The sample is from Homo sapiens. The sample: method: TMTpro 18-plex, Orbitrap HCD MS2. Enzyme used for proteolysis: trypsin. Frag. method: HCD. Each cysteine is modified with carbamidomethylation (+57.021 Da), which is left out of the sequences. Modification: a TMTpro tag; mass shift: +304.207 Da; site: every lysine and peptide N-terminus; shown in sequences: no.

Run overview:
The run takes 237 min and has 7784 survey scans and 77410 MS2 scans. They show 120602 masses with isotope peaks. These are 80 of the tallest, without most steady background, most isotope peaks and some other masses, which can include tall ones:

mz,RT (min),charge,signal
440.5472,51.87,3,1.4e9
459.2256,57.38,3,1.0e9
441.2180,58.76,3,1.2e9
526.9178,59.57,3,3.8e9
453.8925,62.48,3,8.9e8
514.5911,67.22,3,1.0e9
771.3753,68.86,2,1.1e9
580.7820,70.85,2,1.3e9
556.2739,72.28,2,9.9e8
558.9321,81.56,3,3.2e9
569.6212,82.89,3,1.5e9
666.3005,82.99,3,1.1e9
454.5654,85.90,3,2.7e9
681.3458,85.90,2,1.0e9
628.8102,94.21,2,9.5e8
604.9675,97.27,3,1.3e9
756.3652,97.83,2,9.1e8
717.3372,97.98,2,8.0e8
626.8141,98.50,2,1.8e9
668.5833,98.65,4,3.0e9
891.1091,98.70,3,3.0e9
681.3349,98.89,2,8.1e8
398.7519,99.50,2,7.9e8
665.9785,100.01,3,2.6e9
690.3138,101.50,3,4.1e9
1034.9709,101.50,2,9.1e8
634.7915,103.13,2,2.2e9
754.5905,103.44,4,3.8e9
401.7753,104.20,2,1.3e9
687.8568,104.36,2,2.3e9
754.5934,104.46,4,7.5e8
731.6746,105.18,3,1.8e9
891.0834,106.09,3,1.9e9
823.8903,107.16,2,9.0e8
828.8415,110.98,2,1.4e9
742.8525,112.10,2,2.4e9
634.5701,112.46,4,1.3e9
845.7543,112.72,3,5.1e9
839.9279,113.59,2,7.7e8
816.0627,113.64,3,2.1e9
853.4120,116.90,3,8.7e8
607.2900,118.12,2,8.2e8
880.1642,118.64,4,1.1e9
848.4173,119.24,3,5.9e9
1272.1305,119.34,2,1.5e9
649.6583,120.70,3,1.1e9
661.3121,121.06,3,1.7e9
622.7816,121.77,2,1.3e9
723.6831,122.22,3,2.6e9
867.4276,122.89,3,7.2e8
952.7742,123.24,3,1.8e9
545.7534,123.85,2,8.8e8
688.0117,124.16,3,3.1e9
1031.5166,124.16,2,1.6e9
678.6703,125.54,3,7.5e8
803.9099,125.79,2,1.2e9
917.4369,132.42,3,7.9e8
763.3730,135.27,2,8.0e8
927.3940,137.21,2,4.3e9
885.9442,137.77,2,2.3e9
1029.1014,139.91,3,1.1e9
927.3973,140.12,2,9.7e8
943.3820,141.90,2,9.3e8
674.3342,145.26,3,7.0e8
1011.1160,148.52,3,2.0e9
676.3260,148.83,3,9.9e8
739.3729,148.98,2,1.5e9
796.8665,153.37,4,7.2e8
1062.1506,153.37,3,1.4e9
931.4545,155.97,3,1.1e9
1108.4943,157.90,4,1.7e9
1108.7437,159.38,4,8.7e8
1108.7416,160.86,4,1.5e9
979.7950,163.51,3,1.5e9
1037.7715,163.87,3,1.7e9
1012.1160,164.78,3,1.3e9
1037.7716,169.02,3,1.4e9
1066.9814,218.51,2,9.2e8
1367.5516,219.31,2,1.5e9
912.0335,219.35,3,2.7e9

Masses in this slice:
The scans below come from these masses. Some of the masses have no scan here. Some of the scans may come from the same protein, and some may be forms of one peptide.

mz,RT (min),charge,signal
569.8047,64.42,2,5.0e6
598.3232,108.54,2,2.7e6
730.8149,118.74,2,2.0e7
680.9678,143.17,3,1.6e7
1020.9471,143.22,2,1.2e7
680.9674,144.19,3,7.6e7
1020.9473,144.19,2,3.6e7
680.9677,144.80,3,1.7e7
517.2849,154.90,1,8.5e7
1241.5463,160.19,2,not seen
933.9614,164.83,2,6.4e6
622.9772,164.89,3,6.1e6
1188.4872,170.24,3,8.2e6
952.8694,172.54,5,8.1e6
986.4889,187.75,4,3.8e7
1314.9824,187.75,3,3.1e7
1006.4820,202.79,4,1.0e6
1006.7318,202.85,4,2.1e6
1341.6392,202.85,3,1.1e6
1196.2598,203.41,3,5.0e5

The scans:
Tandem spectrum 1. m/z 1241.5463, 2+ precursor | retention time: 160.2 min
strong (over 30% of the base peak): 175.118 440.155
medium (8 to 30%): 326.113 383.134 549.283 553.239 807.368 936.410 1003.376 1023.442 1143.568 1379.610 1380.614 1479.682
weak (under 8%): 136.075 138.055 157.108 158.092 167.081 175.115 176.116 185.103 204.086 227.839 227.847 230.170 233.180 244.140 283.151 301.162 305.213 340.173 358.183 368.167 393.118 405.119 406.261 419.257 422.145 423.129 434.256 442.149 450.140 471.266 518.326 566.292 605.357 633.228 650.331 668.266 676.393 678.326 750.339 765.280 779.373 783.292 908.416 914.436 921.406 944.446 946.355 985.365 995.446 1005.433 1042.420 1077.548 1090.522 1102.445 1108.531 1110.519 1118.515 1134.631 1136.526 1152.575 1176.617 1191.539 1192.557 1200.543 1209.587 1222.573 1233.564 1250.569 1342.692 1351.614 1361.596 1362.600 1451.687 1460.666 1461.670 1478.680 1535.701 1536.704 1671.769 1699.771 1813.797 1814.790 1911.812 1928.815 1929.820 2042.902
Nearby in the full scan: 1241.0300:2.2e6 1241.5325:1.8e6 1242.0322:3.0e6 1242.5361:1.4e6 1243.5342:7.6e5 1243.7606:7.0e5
Candidates:
* NVSAGTQDVPS[+79.9663]PPS[+79.9663]DYVER (confidence 99%)
Peaks accounted for: 136.075 -> imm Y | 157.108 -> y1-18 | 158.092 -> y1-17 | 175.118 -> y1 | 305.213 -> intact tag | 419.257 -> b1 | 518.326 -> b2 | 566.292 -> y4 | 605.357 -> b3 | 676.393 -> b4 | 750.339 -> y6-98 | 944.446 -> y8-98 | 1042.420 -> y8 | 1077.548 -> b8 | 1176.617 -> b9 | 1192.557 -> precursor-98^2 | 1342.692 -> b11-98

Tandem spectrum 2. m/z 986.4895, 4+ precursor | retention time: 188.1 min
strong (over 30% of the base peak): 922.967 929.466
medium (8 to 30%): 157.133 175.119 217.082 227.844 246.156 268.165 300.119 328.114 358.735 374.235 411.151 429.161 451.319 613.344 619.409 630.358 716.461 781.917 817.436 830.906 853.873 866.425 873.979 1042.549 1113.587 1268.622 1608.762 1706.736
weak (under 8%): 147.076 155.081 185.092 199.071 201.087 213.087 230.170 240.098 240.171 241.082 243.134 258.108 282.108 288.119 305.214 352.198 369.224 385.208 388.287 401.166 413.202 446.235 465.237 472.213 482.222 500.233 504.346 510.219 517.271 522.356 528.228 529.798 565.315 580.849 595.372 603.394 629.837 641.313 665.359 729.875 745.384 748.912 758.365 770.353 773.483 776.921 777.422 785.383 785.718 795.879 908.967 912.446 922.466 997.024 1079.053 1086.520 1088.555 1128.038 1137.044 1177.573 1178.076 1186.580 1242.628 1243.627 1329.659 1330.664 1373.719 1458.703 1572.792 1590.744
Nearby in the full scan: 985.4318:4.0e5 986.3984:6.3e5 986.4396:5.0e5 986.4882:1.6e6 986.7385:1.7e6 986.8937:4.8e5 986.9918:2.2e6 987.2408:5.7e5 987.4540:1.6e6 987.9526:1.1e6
Candidates:
* S[+79.9663]PGKAEAESDALPDDTVIESEALPSDIAAEAR (confidence 99%)
Peaks accounted for: 155.081 -> int(PG) | 175.119 -> y1 | 185.092 -> int(PS) | 199.071 -> int(ES-18) | 201.087 -> int(AE) | 213.087 -> int(PD) | 217.082 -> int(ES) | 243.134 -> int(IE) | 246.156 -> y2 | 282.108 -> int(PSD-18) | 288.119 -> int(AES) | 300.119 -> int(PSD) | 305.214 -> intact tag | 328.114 -> int(PDD) | 385.208 -> int(IAAE) | 401.166 -> int(AEAE) | 413.202 -> int(LPSD) | 429.161 -> int(PDDT) | 446.235 -> y4 | 465.237 -> y9^2 | 472.213 -> b1 | 504.346 -> int(KA) | 517.271 -> y5 | 528.228 -> int(PDDTV) | 529.798 -> b4^2 | 565.315 -> b5^2 | 580.849 -> b6-98^2 | 629.837 -> b6^2 | 630.358 -> y6 | 641.313 -> int(PDDTVI) | 665.359 -> b7^2 | 729.875 -> b8^2 | 745.384 -> y7 | 781.917 -> b10-98^2 | 817.436 -> b11-98^2 | 830.906 -> b10^2 | 866.425 -> b11^2 | 873.979 -> b12-98^2 | 912.446 -> y9-17 | 922.967 -> b12^2 | 929.466 -> y9 | 1042.549 -> y10 | 1086.520 -> b15^2 | 1113.587 -> y11 | 1128.038 -> b16-18^2 | 1137.044 -> b16^2 | 1177.573 -> b17-18^2 | 1178.076 -> b17-18^2 isotope | 1186.580 -> b17^2 | 1242.628 -> y12 | 1243.627 -> y12 isotope | 1329.659 -> y13 | 1330.664 -> y13 isotope | 1458.703 -> y14

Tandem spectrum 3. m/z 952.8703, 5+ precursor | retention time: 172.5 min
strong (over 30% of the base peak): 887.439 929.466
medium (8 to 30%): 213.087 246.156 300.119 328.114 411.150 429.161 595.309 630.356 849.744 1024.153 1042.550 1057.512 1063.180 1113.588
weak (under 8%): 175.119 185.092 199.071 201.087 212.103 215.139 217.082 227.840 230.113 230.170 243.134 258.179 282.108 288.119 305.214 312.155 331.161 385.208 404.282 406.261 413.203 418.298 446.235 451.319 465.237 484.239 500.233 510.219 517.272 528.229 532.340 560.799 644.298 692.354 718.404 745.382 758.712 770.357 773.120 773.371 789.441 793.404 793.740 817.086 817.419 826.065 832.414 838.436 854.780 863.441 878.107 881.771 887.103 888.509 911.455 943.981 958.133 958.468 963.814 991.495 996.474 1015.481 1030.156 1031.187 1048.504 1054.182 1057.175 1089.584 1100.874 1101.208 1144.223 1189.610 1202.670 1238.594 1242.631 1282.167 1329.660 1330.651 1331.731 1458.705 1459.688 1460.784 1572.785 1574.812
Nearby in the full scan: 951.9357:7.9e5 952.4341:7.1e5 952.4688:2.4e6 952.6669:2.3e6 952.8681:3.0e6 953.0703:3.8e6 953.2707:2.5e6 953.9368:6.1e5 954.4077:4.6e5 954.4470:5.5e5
Candidates:
* TEAGAETRS[+79.9663]PGKAEAESDALPDDTVIESEALPSDIAAEAR selected as M+2 (confidence 95%)
Peaks accounted for: 175.119 -> y1 | 185.092 -> int(PS) | 199.071 -> int(ES-18) | 201.087 -> int(EA) | 213.087 -> int(PD) | 215.139 -> int(IE-28) | 217.082 -> int(ES) | 243.134 -> int(IE) | 246.156 -> y2 | 282.108 -> int(PSD-18) | 288.119 -> int(AES) | 300.119 -> int(PSD) | 305.214 -> intact tag | 328.114 -> int(PDD) | 385.208 -> int(IAAE) | 406.261 -> b1 | 413.203 -> int(LPSD) | 429.161 -> int(PDDT) | 446.235 -> y4 | 465.237 -> y9^2 | 484.239 -> int(PSDIA) | 517.272 -> y5 | 528.229 -> int(PDDTV) | 560.799 -> b8^2 | 595.309 -> b9-98^2 | 630.356 -> y6 | 644.298 -> b9^2 | 745.382 -> y7 | 758.712 -> b16^3 | 826.065 -> b18^3 | 832.414 -> y8 | 849.744 -> b19^3 | 863.441 -> b6 | 887.439 -> b20^3 | 911.455 -> y9-18 | 929.466 -> y9 | 958.133 -> b22^3 | 958.468 -> b22^3 isotope | 996.474 -> b23^3 | 1030.156 -> b24^3 | 1042.550 -> y10 | 1063.180 -> b25^3 | 1100.874 -> b26^3 | 1101.208 -> b26^3 isotope | 1113.588 -> y11 | 1189.610 -> b9-98 | 1238.594 -> b18^2 | 1242.631 -> y12 | 1329.660 -> y13 | 1330.651 -> b20^2 | 1458.705 -> y14

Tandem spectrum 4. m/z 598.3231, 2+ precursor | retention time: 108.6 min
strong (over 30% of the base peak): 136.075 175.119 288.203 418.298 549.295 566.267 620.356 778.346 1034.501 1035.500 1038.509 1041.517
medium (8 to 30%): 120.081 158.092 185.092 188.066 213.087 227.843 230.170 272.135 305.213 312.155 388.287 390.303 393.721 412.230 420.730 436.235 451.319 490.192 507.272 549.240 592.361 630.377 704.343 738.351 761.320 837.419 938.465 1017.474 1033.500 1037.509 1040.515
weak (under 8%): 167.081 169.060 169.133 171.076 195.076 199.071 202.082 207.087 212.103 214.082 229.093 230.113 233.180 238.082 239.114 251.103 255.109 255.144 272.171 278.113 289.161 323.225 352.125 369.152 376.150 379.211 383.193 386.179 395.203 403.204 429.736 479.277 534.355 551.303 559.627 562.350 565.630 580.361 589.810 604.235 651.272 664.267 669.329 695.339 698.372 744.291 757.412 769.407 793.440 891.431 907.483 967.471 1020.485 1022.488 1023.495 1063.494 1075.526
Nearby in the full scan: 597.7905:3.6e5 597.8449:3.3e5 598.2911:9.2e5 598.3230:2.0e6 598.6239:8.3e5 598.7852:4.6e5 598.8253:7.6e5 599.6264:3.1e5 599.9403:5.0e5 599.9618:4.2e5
Candidates:
* LPDYNNR (confidence 98%)
Peaks accounted for: 136.075 -> imm Y | 158.092 -> y1-17 | 175.119 -> y1 | 272.135 -> y2-17 | 289.161 -> y2 | 305.213 -> intact tag | 376.150 -> int(PDY) | 386.179 -> y3-17 | 390.303 -> a1 | 403.204 -> y3 | 418.298 -> b1 | 490.192 -> int(PDYN) | 549.240 -> y4-17 | 566.267 -> y4 | 589.810 -> precursor-17^2 | 604.235 -> int(PDYNN) | 630.377 -> b3 | 664.267 -> y5-17 | 761.320 -> y6-17 | 778.346 -> y6 | 793.440 -> b4 | 907.483 -> b5

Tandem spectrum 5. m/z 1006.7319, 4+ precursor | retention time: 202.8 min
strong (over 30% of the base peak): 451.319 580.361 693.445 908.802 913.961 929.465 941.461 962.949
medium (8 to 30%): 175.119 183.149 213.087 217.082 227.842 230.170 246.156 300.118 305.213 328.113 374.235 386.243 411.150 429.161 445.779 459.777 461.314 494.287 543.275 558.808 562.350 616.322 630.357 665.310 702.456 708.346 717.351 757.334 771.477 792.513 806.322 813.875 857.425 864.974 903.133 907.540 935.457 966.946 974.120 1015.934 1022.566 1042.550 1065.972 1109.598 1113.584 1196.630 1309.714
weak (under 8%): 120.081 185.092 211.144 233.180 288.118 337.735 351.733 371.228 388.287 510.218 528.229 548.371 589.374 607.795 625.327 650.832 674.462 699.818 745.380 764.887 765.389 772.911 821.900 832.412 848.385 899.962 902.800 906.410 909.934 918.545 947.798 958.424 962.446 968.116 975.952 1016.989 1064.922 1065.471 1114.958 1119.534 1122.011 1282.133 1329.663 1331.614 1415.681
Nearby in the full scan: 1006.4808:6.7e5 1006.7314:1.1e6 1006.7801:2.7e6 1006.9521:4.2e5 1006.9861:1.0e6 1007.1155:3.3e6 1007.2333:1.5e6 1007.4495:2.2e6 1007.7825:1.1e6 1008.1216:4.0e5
Candidates:
* S[+79.9663]PGKAEAES[+79.9663]DALPDDTVIESEALPSDIAAEAR selected as M+1 (confidence 90%)
Peaks accounted for: 175.119 -> y1 | 246.156 -> y2 | 288.118 -> int(SEA) | 300.118 -> int(PSD) | 305.213 -> intact tag | 328.113 -> int(PDD) | 429.161 -> int(PDDT) | 528.229 -> int(PDDTV) | 630.357 -> y6 | 745.380 -> y7 | 821.900 -> b10-98^2 | 832.412 -> y8 | 857.425 -> b11-98^2 | 906.410 -> b11^2 | 913.961 -> b12-98^2 | 929.465 -> y9 | 935.457 -> y18-17^2 | 962.949 -> b12^2 | 1042.550 -> y10 | 1113.584 -> y11 | 1329.663 -> y13

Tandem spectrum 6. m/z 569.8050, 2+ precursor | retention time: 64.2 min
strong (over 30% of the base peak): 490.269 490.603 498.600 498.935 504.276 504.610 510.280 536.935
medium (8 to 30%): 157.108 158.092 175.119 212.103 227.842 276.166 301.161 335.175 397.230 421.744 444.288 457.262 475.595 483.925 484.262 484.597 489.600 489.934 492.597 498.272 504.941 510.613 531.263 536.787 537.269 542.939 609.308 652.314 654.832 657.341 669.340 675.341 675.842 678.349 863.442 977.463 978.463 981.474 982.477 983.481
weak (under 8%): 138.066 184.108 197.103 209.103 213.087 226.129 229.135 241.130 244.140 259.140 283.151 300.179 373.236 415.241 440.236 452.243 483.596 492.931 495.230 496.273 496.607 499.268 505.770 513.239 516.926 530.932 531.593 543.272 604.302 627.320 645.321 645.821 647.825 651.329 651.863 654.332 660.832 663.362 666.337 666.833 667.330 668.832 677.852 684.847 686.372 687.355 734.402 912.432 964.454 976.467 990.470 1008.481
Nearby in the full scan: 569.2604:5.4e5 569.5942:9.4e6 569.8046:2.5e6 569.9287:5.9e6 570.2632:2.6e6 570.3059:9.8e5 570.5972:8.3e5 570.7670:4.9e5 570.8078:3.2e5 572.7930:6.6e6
Candidates:
* TEAGAETR (confidence 90%)
Peaks accounted for: 157.108 -> y1-18 | 158.092 -> y1-17 | 175.119 -> y1 | 259.140 -> y2-17 | 276.166 -> y2 | 604.302 -> y6 | 663.362 -> b4 | 734.402 -> b5 | 863.442 -> b6

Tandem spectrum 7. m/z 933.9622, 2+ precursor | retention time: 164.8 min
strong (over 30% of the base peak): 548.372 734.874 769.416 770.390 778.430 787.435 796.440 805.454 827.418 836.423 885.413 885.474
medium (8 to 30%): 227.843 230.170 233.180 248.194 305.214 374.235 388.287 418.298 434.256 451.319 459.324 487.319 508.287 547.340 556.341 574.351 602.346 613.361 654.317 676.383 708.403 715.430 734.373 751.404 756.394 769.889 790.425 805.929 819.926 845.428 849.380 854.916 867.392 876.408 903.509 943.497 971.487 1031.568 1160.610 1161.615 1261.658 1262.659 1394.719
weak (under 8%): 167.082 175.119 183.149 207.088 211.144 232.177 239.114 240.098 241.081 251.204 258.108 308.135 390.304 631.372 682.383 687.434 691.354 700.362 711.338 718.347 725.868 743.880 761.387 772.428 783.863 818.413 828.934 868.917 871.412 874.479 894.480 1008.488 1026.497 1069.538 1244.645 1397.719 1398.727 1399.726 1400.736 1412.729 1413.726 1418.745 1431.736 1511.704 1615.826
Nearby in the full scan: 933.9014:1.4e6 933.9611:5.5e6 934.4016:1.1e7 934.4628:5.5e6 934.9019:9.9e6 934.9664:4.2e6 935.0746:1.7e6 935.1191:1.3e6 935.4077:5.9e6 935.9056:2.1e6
Candidates:
* LEENLQETHS[+79.9663]AVL (confidence 90%)
Peaks accounted for: 305.214 -> intact tag | 390.304 -> a1 | 418.298 -> b1 | 508.287 -> y5-98 | 547.340 -> b2 | 676.383 -> b3 | 691.354 -> b9-17^2 | 734.373 -> b10-98^2 | 769.889 -> b11-98^2 | 790.425 -> b4 | 903.509 -> b5 | 1031.568 -> b6 | 1160.610 -> b7 | 1261.658 -> b8 | 1398.727 -> b9 | 1399.726 -> b9 isotope | 1400.736 -> b9 2nd isotope

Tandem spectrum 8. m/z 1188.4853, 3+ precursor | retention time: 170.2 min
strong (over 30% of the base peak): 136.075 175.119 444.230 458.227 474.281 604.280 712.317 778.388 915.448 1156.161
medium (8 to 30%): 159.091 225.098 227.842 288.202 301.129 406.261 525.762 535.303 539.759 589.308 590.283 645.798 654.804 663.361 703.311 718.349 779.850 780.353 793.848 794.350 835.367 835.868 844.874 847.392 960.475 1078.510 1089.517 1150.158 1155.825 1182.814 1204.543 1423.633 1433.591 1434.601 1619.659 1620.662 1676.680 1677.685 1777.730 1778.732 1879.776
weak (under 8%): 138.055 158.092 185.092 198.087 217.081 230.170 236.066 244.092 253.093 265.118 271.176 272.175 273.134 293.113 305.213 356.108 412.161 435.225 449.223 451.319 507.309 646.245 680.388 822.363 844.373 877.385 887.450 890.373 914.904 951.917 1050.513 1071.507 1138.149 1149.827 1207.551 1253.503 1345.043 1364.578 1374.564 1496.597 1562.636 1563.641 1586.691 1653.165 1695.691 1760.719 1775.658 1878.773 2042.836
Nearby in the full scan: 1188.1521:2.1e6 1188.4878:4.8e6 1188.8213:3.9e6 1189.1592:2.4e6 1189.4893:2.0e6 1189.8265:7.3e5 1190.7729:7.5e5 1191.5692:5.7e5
Candidates:
* TEQDHYETDYTTGGES[+79.9663]CDELEEDWIR selected as M+1 (confidence 99%)
Peaks accounted for: 136.075 -> imm Y | 158.092 -> y1-17 | 159.091 -> imm W | 175.119 -> y1 | 217.081 -> int(TD) | 225.098 -> int(DH-28) | 244.092 -> int(QD) | 253.093 -> int(DH) | 265.118 -> int(YT) | 271.176 -> y2-17 | 273.134 -> int(HY-28) | 288.202 -> y2 | 293.113 -> int(YE) | 301.129 -> int(HY) | 305.213 -> intact tag | 406.261 -> b1 | 449.223 -> b5-18^2 | 458.227 -> b5^2 | 474.281 -> y3 | 507.309 -> a2 | 535.303 -> b2 | 539.759 -> b6^2 | 589.308 -> y4 | 604.280 -> b7^2 | 645.798 -> b8-18^2 | 654.804 -> b8^2 | 663.361 -> b3 | 703.311 -> b9-18^2 | 712.317 -> b9^2 | 718.349 -> y5 | 778.388 -> b4 | 793.848 -> b10^2 | 794.350 -> b10^2 isotope | 835.367 -> b11-18^2 | 835.868 -> b11-18^2 isotope | 844.373 -> b11^2 | 844.874 -> b11^2 isotope | 847.392 -> y6 | 887.450 -> a5 | 915.448 -> b5 | 951.917 -> b14^2 | 960.475 -> y7 | 1050.513 -> a6 | 1071.507 -> y8-18 | 1078.510 -> b6 | 1089.517 -> y8 | 1204.543 -> y9 | 1207.551 -> b7 | 1364.578 -> y10 | 1423.633 -> b9 | 1433.591 -> y11-98 | 1434.601 -> y11-98 isotope | 1562.636 -> y12-98 | 1563.641 -> y12-98 isotope | 1586.691 -> b10 | 1619.659 -> y13-98 | 1620.662 -> y13-98 isotope | 1676.680 -> y14-98 | 1677.685 -> y14-98 isotope | 1777.730 -> y15-98 | 1778.732 -> y15-98 isotope | 1878.773 -> y16-98 | 1879.776 -> y16-98 isotope

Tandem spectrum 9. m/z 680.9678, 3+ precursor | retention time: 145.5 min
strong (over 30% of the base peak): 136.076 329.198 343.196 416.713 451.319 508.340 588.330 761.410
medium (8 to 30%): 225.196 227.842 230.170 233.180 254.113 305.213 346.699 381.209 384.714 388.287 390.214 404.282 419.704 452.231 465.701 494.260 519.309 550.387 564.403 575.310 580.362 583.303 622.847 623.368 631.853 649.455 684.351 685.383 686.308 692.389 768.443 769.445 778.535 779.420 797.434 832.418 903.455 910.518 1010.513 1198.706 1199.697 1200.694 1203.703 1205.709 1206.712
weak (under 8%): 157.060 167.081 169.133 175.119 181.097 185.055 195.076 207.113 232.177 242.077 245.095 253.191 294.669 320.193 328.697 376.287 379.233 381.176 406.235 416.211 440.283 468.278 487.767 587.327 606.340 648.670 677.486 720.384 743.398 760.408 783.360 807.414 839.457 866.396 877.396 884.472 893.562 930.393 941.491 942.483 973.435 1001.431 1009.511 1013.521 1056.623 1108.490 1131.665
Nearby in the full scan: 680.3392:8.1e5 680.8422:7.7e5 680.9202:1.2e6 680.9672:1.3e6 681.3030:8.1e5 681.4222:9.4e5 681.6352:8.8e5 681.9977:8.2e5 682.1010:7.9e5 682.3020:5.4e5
Candidates:
* VDS[+79.9663]PM[+15.9949]AY[+79.9663]SSN[+0.9840]GK (confidence 75%)
Peaks accounted for: 136.076 -> imm Y | 305.213 -> intact tag | 346.699 -> y4-18^2 | 376.287 -> a1 | 390.214 -> y5-18^2 | 404.282 -> b1 | 451.319 -> y1 | 508.340 -> y2 | 519.309 -> b2 | 588.330 -> b3-98 | 606.340 -> y3-17 | 623.368 -> y3 | 685.383 -> b4-98 | 686.308 -> b3 | 692.389 -> y4-18 | 779.420 -> y5-18 | 783.360 -> b4 | 797.434 -> y5 | 832.418 -> b5-98 | 866.396 -> b5-64 | 903.455 -> b6-98 | 930.393 -> b5 | 973.435 -> a6 | 1001.431 -> b6

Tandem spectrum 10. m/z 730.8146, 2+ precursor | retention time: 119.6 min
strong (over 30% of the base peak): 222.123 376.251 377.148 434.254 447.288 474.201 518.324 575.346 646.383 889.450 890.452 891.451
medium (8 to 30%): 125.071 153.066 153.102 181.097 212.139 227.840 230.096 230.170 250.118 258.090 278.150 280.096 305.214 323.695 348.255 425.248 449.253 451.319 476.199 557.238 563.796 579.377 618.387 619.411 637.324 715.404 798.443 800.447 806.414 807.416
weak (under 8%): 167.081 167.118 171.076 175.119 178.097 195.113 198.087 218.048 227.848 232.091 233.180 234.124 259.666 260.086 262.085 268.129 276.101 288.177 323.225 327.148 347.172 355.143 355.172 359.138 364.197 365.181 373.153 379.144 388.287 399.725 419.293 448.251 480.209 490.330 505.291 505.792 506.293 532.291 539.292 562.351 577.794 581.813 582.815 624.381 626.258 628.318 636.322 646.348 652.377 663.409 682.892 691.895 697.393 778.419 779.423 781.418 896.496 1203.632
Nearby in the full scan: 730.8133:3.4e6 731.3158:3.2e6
Candidates:
* AAAGACT[+79.9663]PPCT (confidence 99%)
Peaks accounted for: 262.085 -> y2-18 | 280.096 -> y2 | 305.214 -> intact tag | 348.255 -> a1 | 355.143 -> int(PPC) | 359.138 -> y3-18 | 376.251 -> b1 | 377.148 -> y3 | 419.293 -> a2 | 447.288 -> b2 | 474.201 -> y4 | 490.330 -> a3 | 518.324 -> b3 | 557.238 -> y5-98 | 575.346 -> b4 | 618.387 -> a5 | 646.383 -> b5 | 778.419 -> a6 | 806.414 -> b6 | 889.450 -> b7-98 | 890.452 -> b7-98 isotope | 891.451 -> b7-98 2nd isotope

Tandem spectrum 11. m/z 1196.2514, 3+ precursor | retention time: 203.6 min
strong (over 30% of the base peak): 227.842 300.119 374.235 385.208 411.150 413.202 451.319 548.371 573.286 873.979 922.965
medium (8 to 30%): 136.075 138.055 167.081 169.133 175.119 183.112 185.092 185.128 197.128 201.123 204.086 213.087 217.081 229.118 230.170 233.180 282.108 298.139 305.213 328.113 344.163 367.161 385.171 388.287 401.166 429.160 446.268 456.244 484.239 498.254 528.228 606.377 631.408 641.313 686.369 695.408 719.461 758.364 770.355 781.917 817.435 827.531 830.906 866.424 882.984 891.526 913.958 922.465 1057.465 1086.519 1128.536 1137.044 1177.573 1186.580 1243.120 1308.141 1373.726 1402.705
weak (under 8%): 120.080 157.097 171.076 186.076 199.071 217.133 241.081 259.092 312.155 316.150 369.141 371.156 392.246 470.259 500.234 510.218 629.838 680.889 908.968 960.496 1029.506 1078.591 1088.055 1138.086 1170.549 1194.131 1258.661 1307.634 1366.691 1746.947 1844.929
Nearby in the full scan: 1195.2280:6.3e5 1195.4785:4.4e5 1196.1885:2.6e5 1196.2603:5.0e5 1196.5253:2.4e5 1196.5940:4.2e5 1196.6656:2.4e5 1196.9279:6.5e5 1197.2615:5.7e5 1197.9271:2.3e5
Relative to scan 2, this peptide measures about 356.20 Da lighter. Shared peaks include that scan's b6^2, b10^2, b11^2, b12^2, b15^2, b16^2 and b17^2. Shifted by that mass: that scan's y10 to 686.369 (y7 here).
Candidates:
* S[+79.9663]PGKAEAESDALPDDTVIESEALPSDIAA (confidence 90%)
Peaks accounted for: 282.108 -> int(PSD-18) | 298.139 -> int(DTV-18) | 300.119 -> int(PSD) | 305.213 -> intact tag | 316.150 -> int(DTV) | 328.113 -> int(PDD) | 401.166 -> int(AEAE) | 413.202 -> int(LPSD) | 429.160 -> int(PDDT) | 484.239 -> int(PSDIA) | 528.228 -> int(PDDTV) | 573.286 -> y6 | 629.838 -> b6^2 | 641.313 -> int(PDDTVI) | 680.889 -> b8-98^2 | 686.369 -> y7 | 781.917 -> b10-98^2 | 817.435 -> b11-98^2 | 830.906 -> b10^2 | 866.424 -> b11^2 | 873.979 -> b12-98^2 | 913.958 -> b12-18^2 | 922.965 -> b12^2 | 1086.519 -> b15^2 | 1088.055 -> b16-98^2 | 1128.536 -> b16-17^2 | 1137.044 -> b16^2 | 1177.573 -> b17-18^2 | 1186.580 -> b17^2 | 1194.131 -> b18-98^2 | 1243.120 -> b18^2 | 1258.661 -> b6 | 1307.634 -> b19^2 | 1308.141 -> b19^2 isotope | 1366.691 -> b21-98^2 | 1746.947 -> b12-98 | 1844.929 -> b12

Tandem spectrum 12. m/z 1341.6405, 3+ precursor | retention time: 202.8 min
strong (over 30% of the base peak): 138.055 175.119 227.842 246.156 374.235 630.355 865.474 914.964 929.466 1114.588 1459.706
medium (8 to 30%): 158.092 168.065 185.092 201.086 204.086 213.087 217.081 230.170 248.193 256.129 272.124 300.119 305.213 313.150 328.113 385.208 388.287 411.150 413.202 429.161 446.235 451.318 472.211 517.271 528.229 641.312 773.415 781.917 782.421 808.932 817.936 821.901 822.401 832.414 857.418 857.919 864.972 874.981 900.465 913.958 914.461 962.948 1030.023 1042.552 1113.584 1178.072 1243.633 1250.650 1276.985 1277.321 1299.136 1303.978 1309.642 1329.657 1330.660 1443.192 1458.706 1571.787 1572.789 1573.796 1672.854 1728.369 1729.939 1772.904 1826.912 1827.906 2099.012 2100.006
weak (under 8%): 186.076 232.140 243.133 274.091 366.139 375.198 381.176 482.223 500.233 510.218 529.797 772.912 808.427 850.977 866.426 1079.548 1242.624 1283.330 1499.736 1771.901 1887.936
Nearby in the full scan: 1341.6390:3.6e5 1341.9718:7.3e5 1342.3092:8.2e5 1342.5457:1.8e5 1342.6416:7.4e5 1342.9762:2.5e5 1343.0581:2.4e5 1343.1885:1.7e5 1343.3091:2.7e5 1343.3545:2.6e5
Compared with scan 2, this peptide measures about 79.97 Da heavier. Recurring here: scan 2's y5, y6, y9, y10, y11, y12, y13 and y14. Moved by the same mass, divided by the ion's charge: scan 2's b12^2 to 962.948.
Candidates:
* S[+79.9663]PGKAEAES[+79.9663]DALPDDTVIESEALPSDIAAEAR (confidence 99%)
Peaks accounted for: 158.092 -> y1-17 | 175.119 -> y1 | 246.156 -> y2 | 272.124 -> int(AEA) | 300.119 -> int(PSD) | 305.213 -> intact tag | 328.113 -> int(PDD) | 375.198 -> y3 | 385.208 -> int(IAAE) | 413.202 -> int(LPSD) | 429.161 -> int(PDDT) | 446.235 -> y4 | 472.211 -> b1 | 517.271 -> y5 | 528.229 -> int(PDDTV) | 529.797 -> b4^2 | 630.355 -> y6 | 641.312 -> int(PDDTVI) | 821.901 -> b10-98^2 | 822.401 -> b10-98^2 isotope | 832.414 -> y8 | 857.418 -> b11-98^2 | 857.919 -> b11-98^2 isotope | 913.958 -> b12-98^2 | 914.461 -> b12-98^2 isotope | 914.964 -> b12-98^2 2nd isotope | 929.466 -> y9 | 962.948 -> b12^2 | 1042.552 -> y10 | 1113.584 -> y11 | 1114.588 -> y11 isotope | 1242.624 -> y12 | 1243.633 -> y12 isotope | 1329.657 -> y13 | 1330.660 -> y13 isotope | 1458.706 -> y14 | 1459.706 -> y14 isotope | 1571.787 -> y15 | 1572.789 -> y15 isotope | 1573.796 -> y15 2nd isotope | 1771.901 -> y17 | 1826.912 -> b12-98 | 1827.906 -> b12-98 isotope | 2099.012 -> y20

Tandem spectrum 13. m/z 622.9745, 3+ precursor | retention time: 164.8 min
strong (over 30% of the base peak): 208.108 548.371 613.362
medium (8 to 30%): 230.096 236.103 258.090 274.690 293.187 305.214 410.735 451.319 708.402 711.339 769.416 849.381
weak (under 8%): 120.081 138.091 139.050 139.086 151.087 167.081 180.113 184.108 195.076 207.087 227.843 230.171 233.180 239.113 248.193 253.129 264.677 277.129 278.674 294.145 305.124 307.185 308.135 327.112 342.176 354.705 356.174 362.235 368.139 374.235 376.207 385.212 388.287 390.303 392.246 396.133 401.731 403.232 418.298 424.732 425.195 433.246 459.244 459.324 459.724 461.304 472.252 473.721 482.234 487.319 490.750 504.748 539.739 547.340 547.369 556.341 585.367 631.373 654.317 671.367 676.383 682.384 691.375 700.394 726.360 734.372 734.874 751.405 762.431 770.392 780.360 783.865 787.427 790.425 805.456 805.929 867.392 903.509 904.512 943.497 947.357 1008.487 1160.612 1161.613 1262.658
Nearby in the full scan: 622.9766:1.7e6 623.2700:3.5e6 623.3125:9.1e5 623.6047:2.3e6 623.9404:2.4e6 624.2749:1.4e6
The same neutral mass as scan 7, in a different charge state and at about the same time. Shared peaks include that scan's b1, b2, b3, b4, b5 and b7.
Candidates:
* LEENLQETHS[+79.9663]AVL (confidence 60%)
* LEENLQET[+79.9663]HSAVL (confidence 30%)
Same sequence; the site is what is uncertain.
Fragments explained for the first candidate: 305.214 -> intact tag | 390.303 -> a1 | 418.298 -> b1 | 547.340 -> b2 | 676.383 -> b3 | 734.372 -> b10-98^2 | 762.431 -> a4 | 790.425 -> b4 | 903.509 -> b5 | 904.512 -> b5 isotope | 1160.612 -> b7

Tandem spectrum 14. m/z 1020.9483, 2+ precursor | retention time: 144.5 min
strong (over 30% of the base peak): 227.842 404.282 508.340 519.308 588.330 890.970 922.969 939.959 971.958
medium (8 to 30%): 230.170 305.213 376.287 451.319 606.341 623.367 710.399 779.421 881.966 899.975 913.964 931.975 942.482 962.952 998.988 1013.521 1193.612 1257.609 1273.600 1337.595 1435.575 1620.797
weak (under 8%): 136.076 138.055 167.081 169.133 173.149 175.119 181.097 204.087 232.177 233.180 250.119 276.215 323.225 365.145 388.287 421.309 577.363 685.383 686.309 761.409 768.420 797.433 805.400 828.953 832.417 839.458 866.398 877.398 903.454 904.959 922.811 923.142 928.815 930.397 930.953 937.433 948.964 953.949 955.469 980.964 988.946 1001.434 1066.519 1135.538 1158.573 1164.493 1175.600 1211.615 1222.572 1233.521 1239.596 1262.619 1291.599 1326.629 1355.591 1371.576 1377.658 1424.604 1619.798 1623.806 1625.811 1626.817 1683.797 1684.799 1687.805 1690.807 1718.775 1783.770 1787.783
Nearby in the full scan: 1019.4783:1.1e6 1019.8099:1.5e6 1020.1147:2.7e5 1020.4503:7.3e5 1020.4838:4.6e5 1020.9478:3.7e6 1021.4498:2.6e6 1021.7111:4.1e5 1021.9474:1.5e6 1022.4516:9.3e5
Candidates:
* VDS[+79.9663]PM[+15.9949]AYS[+79.9663]SN[+0.9840]GK (confidence 90%)
Peaks accounted for: 136.076 -> imm Y | 305.213 -> intact tag | 376.287 -> a1 | 404.282 -> b1 | 451.319 -> y1 | 508.340 -> y2 | 519.308 -> b2 | 588.330 -> b3-98 | 606.341 -> y3-17 | 623.367 -> y3 | 685.383 -> b4-98 | 686.309 -> b3 | 710.399 -> y4 | 779.421 -> y5-98 | 832.417 -> b5-98 | 866.398 -> b5-64 | 877.398 -> y5 | 903.454 -> b6-98 | 930.397 -> b5 | 937.433 -> b6-64 | 942.482 -> y6-98 | 971.958 -> precursor-98^2 | 988.946 -> precursor-64^2 | 1001.434 -> b6 | 1013.521 -> y7-98 | 1066.519 -> b7-98 | 1164.493 -> b7 | 1233.521 -> b8-98 | 1257.609 -> y9-98 | 1355.591 -> y9 | 1424.604 -> y10-98 | 1435.575 -> b10-98

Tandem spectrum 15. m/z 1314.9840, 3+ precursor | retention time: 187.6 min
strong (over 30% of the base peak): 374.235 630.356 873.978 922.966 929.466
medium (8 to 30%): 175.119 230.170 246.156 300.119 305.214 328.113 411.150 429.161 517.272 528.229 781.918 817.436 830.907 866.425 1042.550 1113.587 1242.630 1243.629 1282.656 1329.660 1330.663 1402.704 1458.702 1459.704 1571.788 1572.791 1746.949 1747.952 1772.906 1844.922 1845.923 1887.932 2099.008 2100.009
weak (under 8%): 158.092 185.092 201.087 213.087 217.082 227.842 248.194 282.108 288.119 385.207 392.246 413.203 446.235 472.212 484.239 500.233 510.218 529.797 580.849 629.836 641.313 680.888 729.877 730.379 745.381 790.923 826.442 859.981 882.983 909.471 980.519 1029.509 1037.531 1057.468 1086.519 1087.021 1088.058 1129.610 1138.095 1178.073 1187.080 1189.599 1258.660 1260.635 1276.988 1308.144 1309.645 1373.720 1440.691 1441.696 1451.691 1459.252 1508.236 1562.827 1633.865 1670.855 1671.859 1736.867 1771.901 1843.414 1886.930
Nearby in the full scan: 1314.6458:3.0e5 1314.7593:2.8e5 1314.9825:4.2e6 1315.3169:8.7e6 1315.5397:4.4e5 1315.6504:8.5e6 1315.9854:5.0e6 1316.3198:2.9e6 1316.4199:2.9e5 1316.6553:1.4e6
Same neutral mass as scan 2, in a different charge state. The peaks in common include that scan's y6, y7, y9, y10, y11, y12, y13 and y14.
Candidates:
* S[+79.9663]PGKAEAESDALPDDTVIESEALPSDIAAEAR (confidence 99%)
Peaks accounted for: 158.092 -> y1-17 | 175.119 -> y1 | 185.092 -> int(PS) | 201.087 -> int(AE) | 213.087 -> int(PD) | 217.082 -> int(ES) | 246.156 -> y2 | 282.108 -> int(PSD-18) | 288.119 -> int(AES) | 300.119 -> int(PSD) | 305.214 -> intact tag | 328.113 -> int(PDD) | 385.207 -> int(IAAE) | 413.203 -> int(LPSD) | 429.161 -> int(PDDT) | 446.235 -> y4 | 472.212 -> b1 | 484.239 -> int(PSDIA) | 517.272 -> y5 | 528.229 -> int(PDDTV) | 529.797 -> b4^2 | 580.849 -> b6-98^2 | 629.836 -> b6^2 | 630.356 -> y6 | 641.313 -> int(PDDTVI) | 680.888 -> b8-98^2 | 729.877 -> b8^2 | 730.379 -> b8^2 isotope | 745.381 -> y7 | 781.918 -> b10-98^2 | 817.436 -> b11-98^2 | 830.907 -> b10^2 | 866.425 -> b11^2 | 873.978 -> b12-98^2 | 922.966 -> b12^2 | 929.466 -> y9 | 1037.531 -> b15-98^2 | 1042.550 -> y10 | 1086.519 -> b15^2 | 1087.021 -> b15^2 isotope | 1088.058 -> b16-98^2 | 1113.587 -> y11 | 1178.073 -> b17-17^2 | 1242.630 -> y12 | 1243.629 -> y12 isotope | 1258.660 -> b6 | 1329.660 -> y13 | 1330.663 -> y13 isotope | 1440.691 -> y14-18 | 1441.696 -> y14-18 isotope | 1458.702 -> y14 | 1459.704 -> y14 isotope | 1562.827 -> b10-98 | 1571.788 -> y15 | 1572.791 -> y15 isotope | 1633.865 -> b11-98 | 1670.855 -> y16 | 1671.859 -> y16 isotope | 1746.949 -> b12-98 | 1747.952 -> b12-98 isotope | 1771.901 -> y17 | 1772.906 -> y17 isotope | 1844.922 -> b12 | 1845.923 -> b12 isotope | 1886.930 -> y18 | 1887.932 -> y18 isotope | 2099.008 -> y20 | 2100.009 -> y20 isotope

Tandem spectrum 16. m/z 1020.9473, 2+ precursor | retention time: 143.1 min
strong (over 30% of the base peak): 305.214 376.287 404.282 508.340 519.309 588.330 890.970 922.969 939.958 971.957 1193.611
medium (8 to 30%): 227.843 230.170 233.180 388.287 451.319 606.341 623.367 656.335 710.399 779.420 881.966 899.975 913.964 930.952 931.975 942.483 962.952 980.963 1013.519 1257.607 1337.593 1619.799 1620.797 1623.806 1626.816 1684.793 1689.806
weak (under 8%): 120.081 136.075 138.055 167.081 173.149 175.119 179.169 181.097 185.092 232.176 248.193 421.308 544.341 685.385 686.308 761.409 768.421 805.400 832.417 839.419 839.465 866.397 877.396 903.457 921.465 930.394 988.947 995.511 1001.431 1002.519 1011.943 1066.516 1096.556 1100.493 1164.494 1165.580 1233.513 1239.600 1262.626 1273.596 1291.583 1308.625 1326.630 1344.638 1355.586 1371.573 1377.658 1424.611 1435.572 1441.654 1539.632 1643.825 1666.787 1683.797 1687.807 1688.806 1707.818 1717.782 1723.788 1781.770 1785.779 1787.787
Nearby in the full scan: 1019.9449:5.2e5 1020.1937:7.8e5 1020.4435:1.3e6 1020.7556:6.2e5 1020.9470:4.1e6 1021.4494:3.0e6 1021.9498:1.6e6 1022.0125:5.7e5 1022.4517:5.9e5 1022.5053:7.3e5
The same precursor as scan 14. The peaks in common include scan 14's b6, b7, y1, y2, y3, y4, y5 and y9.
Candidates:
* VDS[+79.9663]PM[+15.9949]AYS[+79.9663]SN[+0.9840]GK (confidence 90%)
Peaks accounted for: 136.075 -> imm Y | 305.214 -> intact tag | 376.287 -> a1 | 404.282 -> b1 | 451.319 -> y1 | 508.340 -> y2 | 519.309 -> b2 | 588.330 -> b3-98 | 606.341 -> y3-17 | 623.367 -> y3 | 685.385 -> b4-98 | 686.308 -> b3 | 710.399 -> y4 | 779.420 -> y5-98 | 832.417 -> b5-98 | 866.397 -> b5-64 | 877.396 -> y5 | 903.457 -> b6-98 | 930.394 -> b5 | 942.483 -> y6-98 | 971.957 -> precursor-98^2 | 988.947 -> precursor-64^2 | 1001.431 -> b6 | 1011.943 -> precursor-18^2 | 1013.519 -> y7-98 | 1066.516 -> b7-98 | 1100.493 -> b7-64 | 1164.494 -> b7 | 1233.513 -> b8-98 | 1257.607 -> y9-98 | 1291.583 -> y9-64 | 1355.586 -> y9 | 1424.611 -> y10-98 | 1435.572 -> b10-98 | 1539.632 -> y11-98

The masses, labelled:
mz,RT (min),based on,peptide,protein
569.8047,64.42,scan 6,TEAGAETR,DDX24
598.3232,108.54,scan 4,LPDYNNR,WDTC1
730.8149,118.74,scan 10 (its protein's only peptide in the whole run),AAAGACT[+79.9663]PPCT,NSUN5 (rests on one peptide)
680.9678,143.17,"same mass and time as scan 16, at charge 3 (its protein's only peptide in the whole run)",VDS[+79.9663]PM[+15.9949]AYS[+79.9663]SN[+0.9840]GK,OCLN (rests on one peptide)
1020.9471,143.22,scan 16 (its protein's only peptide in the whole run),VDS[+79.9663]PM[+15.9949]AYS[+79.9663]SN[+0.9840]GK,OCLN (rests on one peptide)
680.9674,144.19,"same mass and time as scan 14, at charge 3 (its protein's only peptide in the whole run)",VDS[+79.9663]PM[+15.9949]AYS[+79.9663]SN[+0.9840]GK,OCLN (rests on one peptide)
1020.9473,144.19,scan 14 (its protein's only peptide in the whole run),VDS[+79.9663]PM[+15.9949]AYS[+79.9663]SN[+0.9840]GK,OCLN (rests on one peptide)
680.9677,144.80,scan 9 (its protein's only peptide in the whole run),VDS[+79.9663]PM[+15.9949]AY[+79.9663]SSN[+0.9840]GK (uncertain),"OCLN, if the peptide is right (rests on one peptide)"
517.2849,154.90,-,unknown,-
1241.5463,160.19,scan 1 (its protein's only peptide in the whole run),NVSAGTQDVPS[+79.9663]PPS[+79.9663]DYVER,OCLN (rests on one peptide)
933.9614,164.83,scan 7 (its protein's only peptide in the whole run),LEENLQETHS[+79.9663]AVL,SLC35F2 (rests on one peptide)
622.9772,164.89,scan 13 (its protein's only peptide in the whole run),LEENLQETHS[+79.9663]AVL (site uncertain),SLC35F2 (rests on one peptide)
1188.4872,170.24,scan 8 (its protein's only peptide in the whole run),TEQDHYETDYTTGGES[+79.9663]CDELEEDWIR selected as M+1,OCLN (rests on one peptide)
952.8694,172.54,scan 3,TEAGAETRS[+79.9663]PGKAEAESDALPDDTVIESEALPSDIAAEAR selected as M+2,DDX24
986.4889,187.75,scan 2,S[+79.9663]PGKAEAESDALPDDTVIESEALPSDIAAEAR,DDX24
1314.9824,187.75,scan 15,S[+79.9663]PGKAEAESDALPDDTVIESEALPSDIAAEAR,DDX24
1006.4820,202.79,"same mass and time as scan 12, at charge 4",S[+79.9663]PGKAEAES[+79.9663]DALPDDTVIESEALPSDIAAEAR,DDX24
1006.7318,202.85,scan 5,S[+79.9663]PGKAEAES[+79.9663]DALPDDTVIESEALPSDIAAEAR selected as M+1,DDX24
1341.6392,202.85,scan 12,S[+79.9663]PGKAEAES[+79.9663]DALPDDTVIESEALPSDIAAEAR,DDX24
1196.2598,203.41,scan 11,S[+79.9663]PGKAEAESDALPDDTVIESEALPSDIAA,DDX24

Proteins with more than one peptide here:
- Scans 1, 8, 14 and 16: 3 peptides of Occludin (OCLN, Q16625). These scans cover residues 300-330 and 393-418 of its 522 residues. Scan 9 may belong here too.
- Scans 2, 3, 5, 6, 11, 12 and 15: 4 peptides of ATP-dependent RNA helicase DDX24 (DDX24, Q9GZR7). These scans cover residues 279-318 of its 859 residues.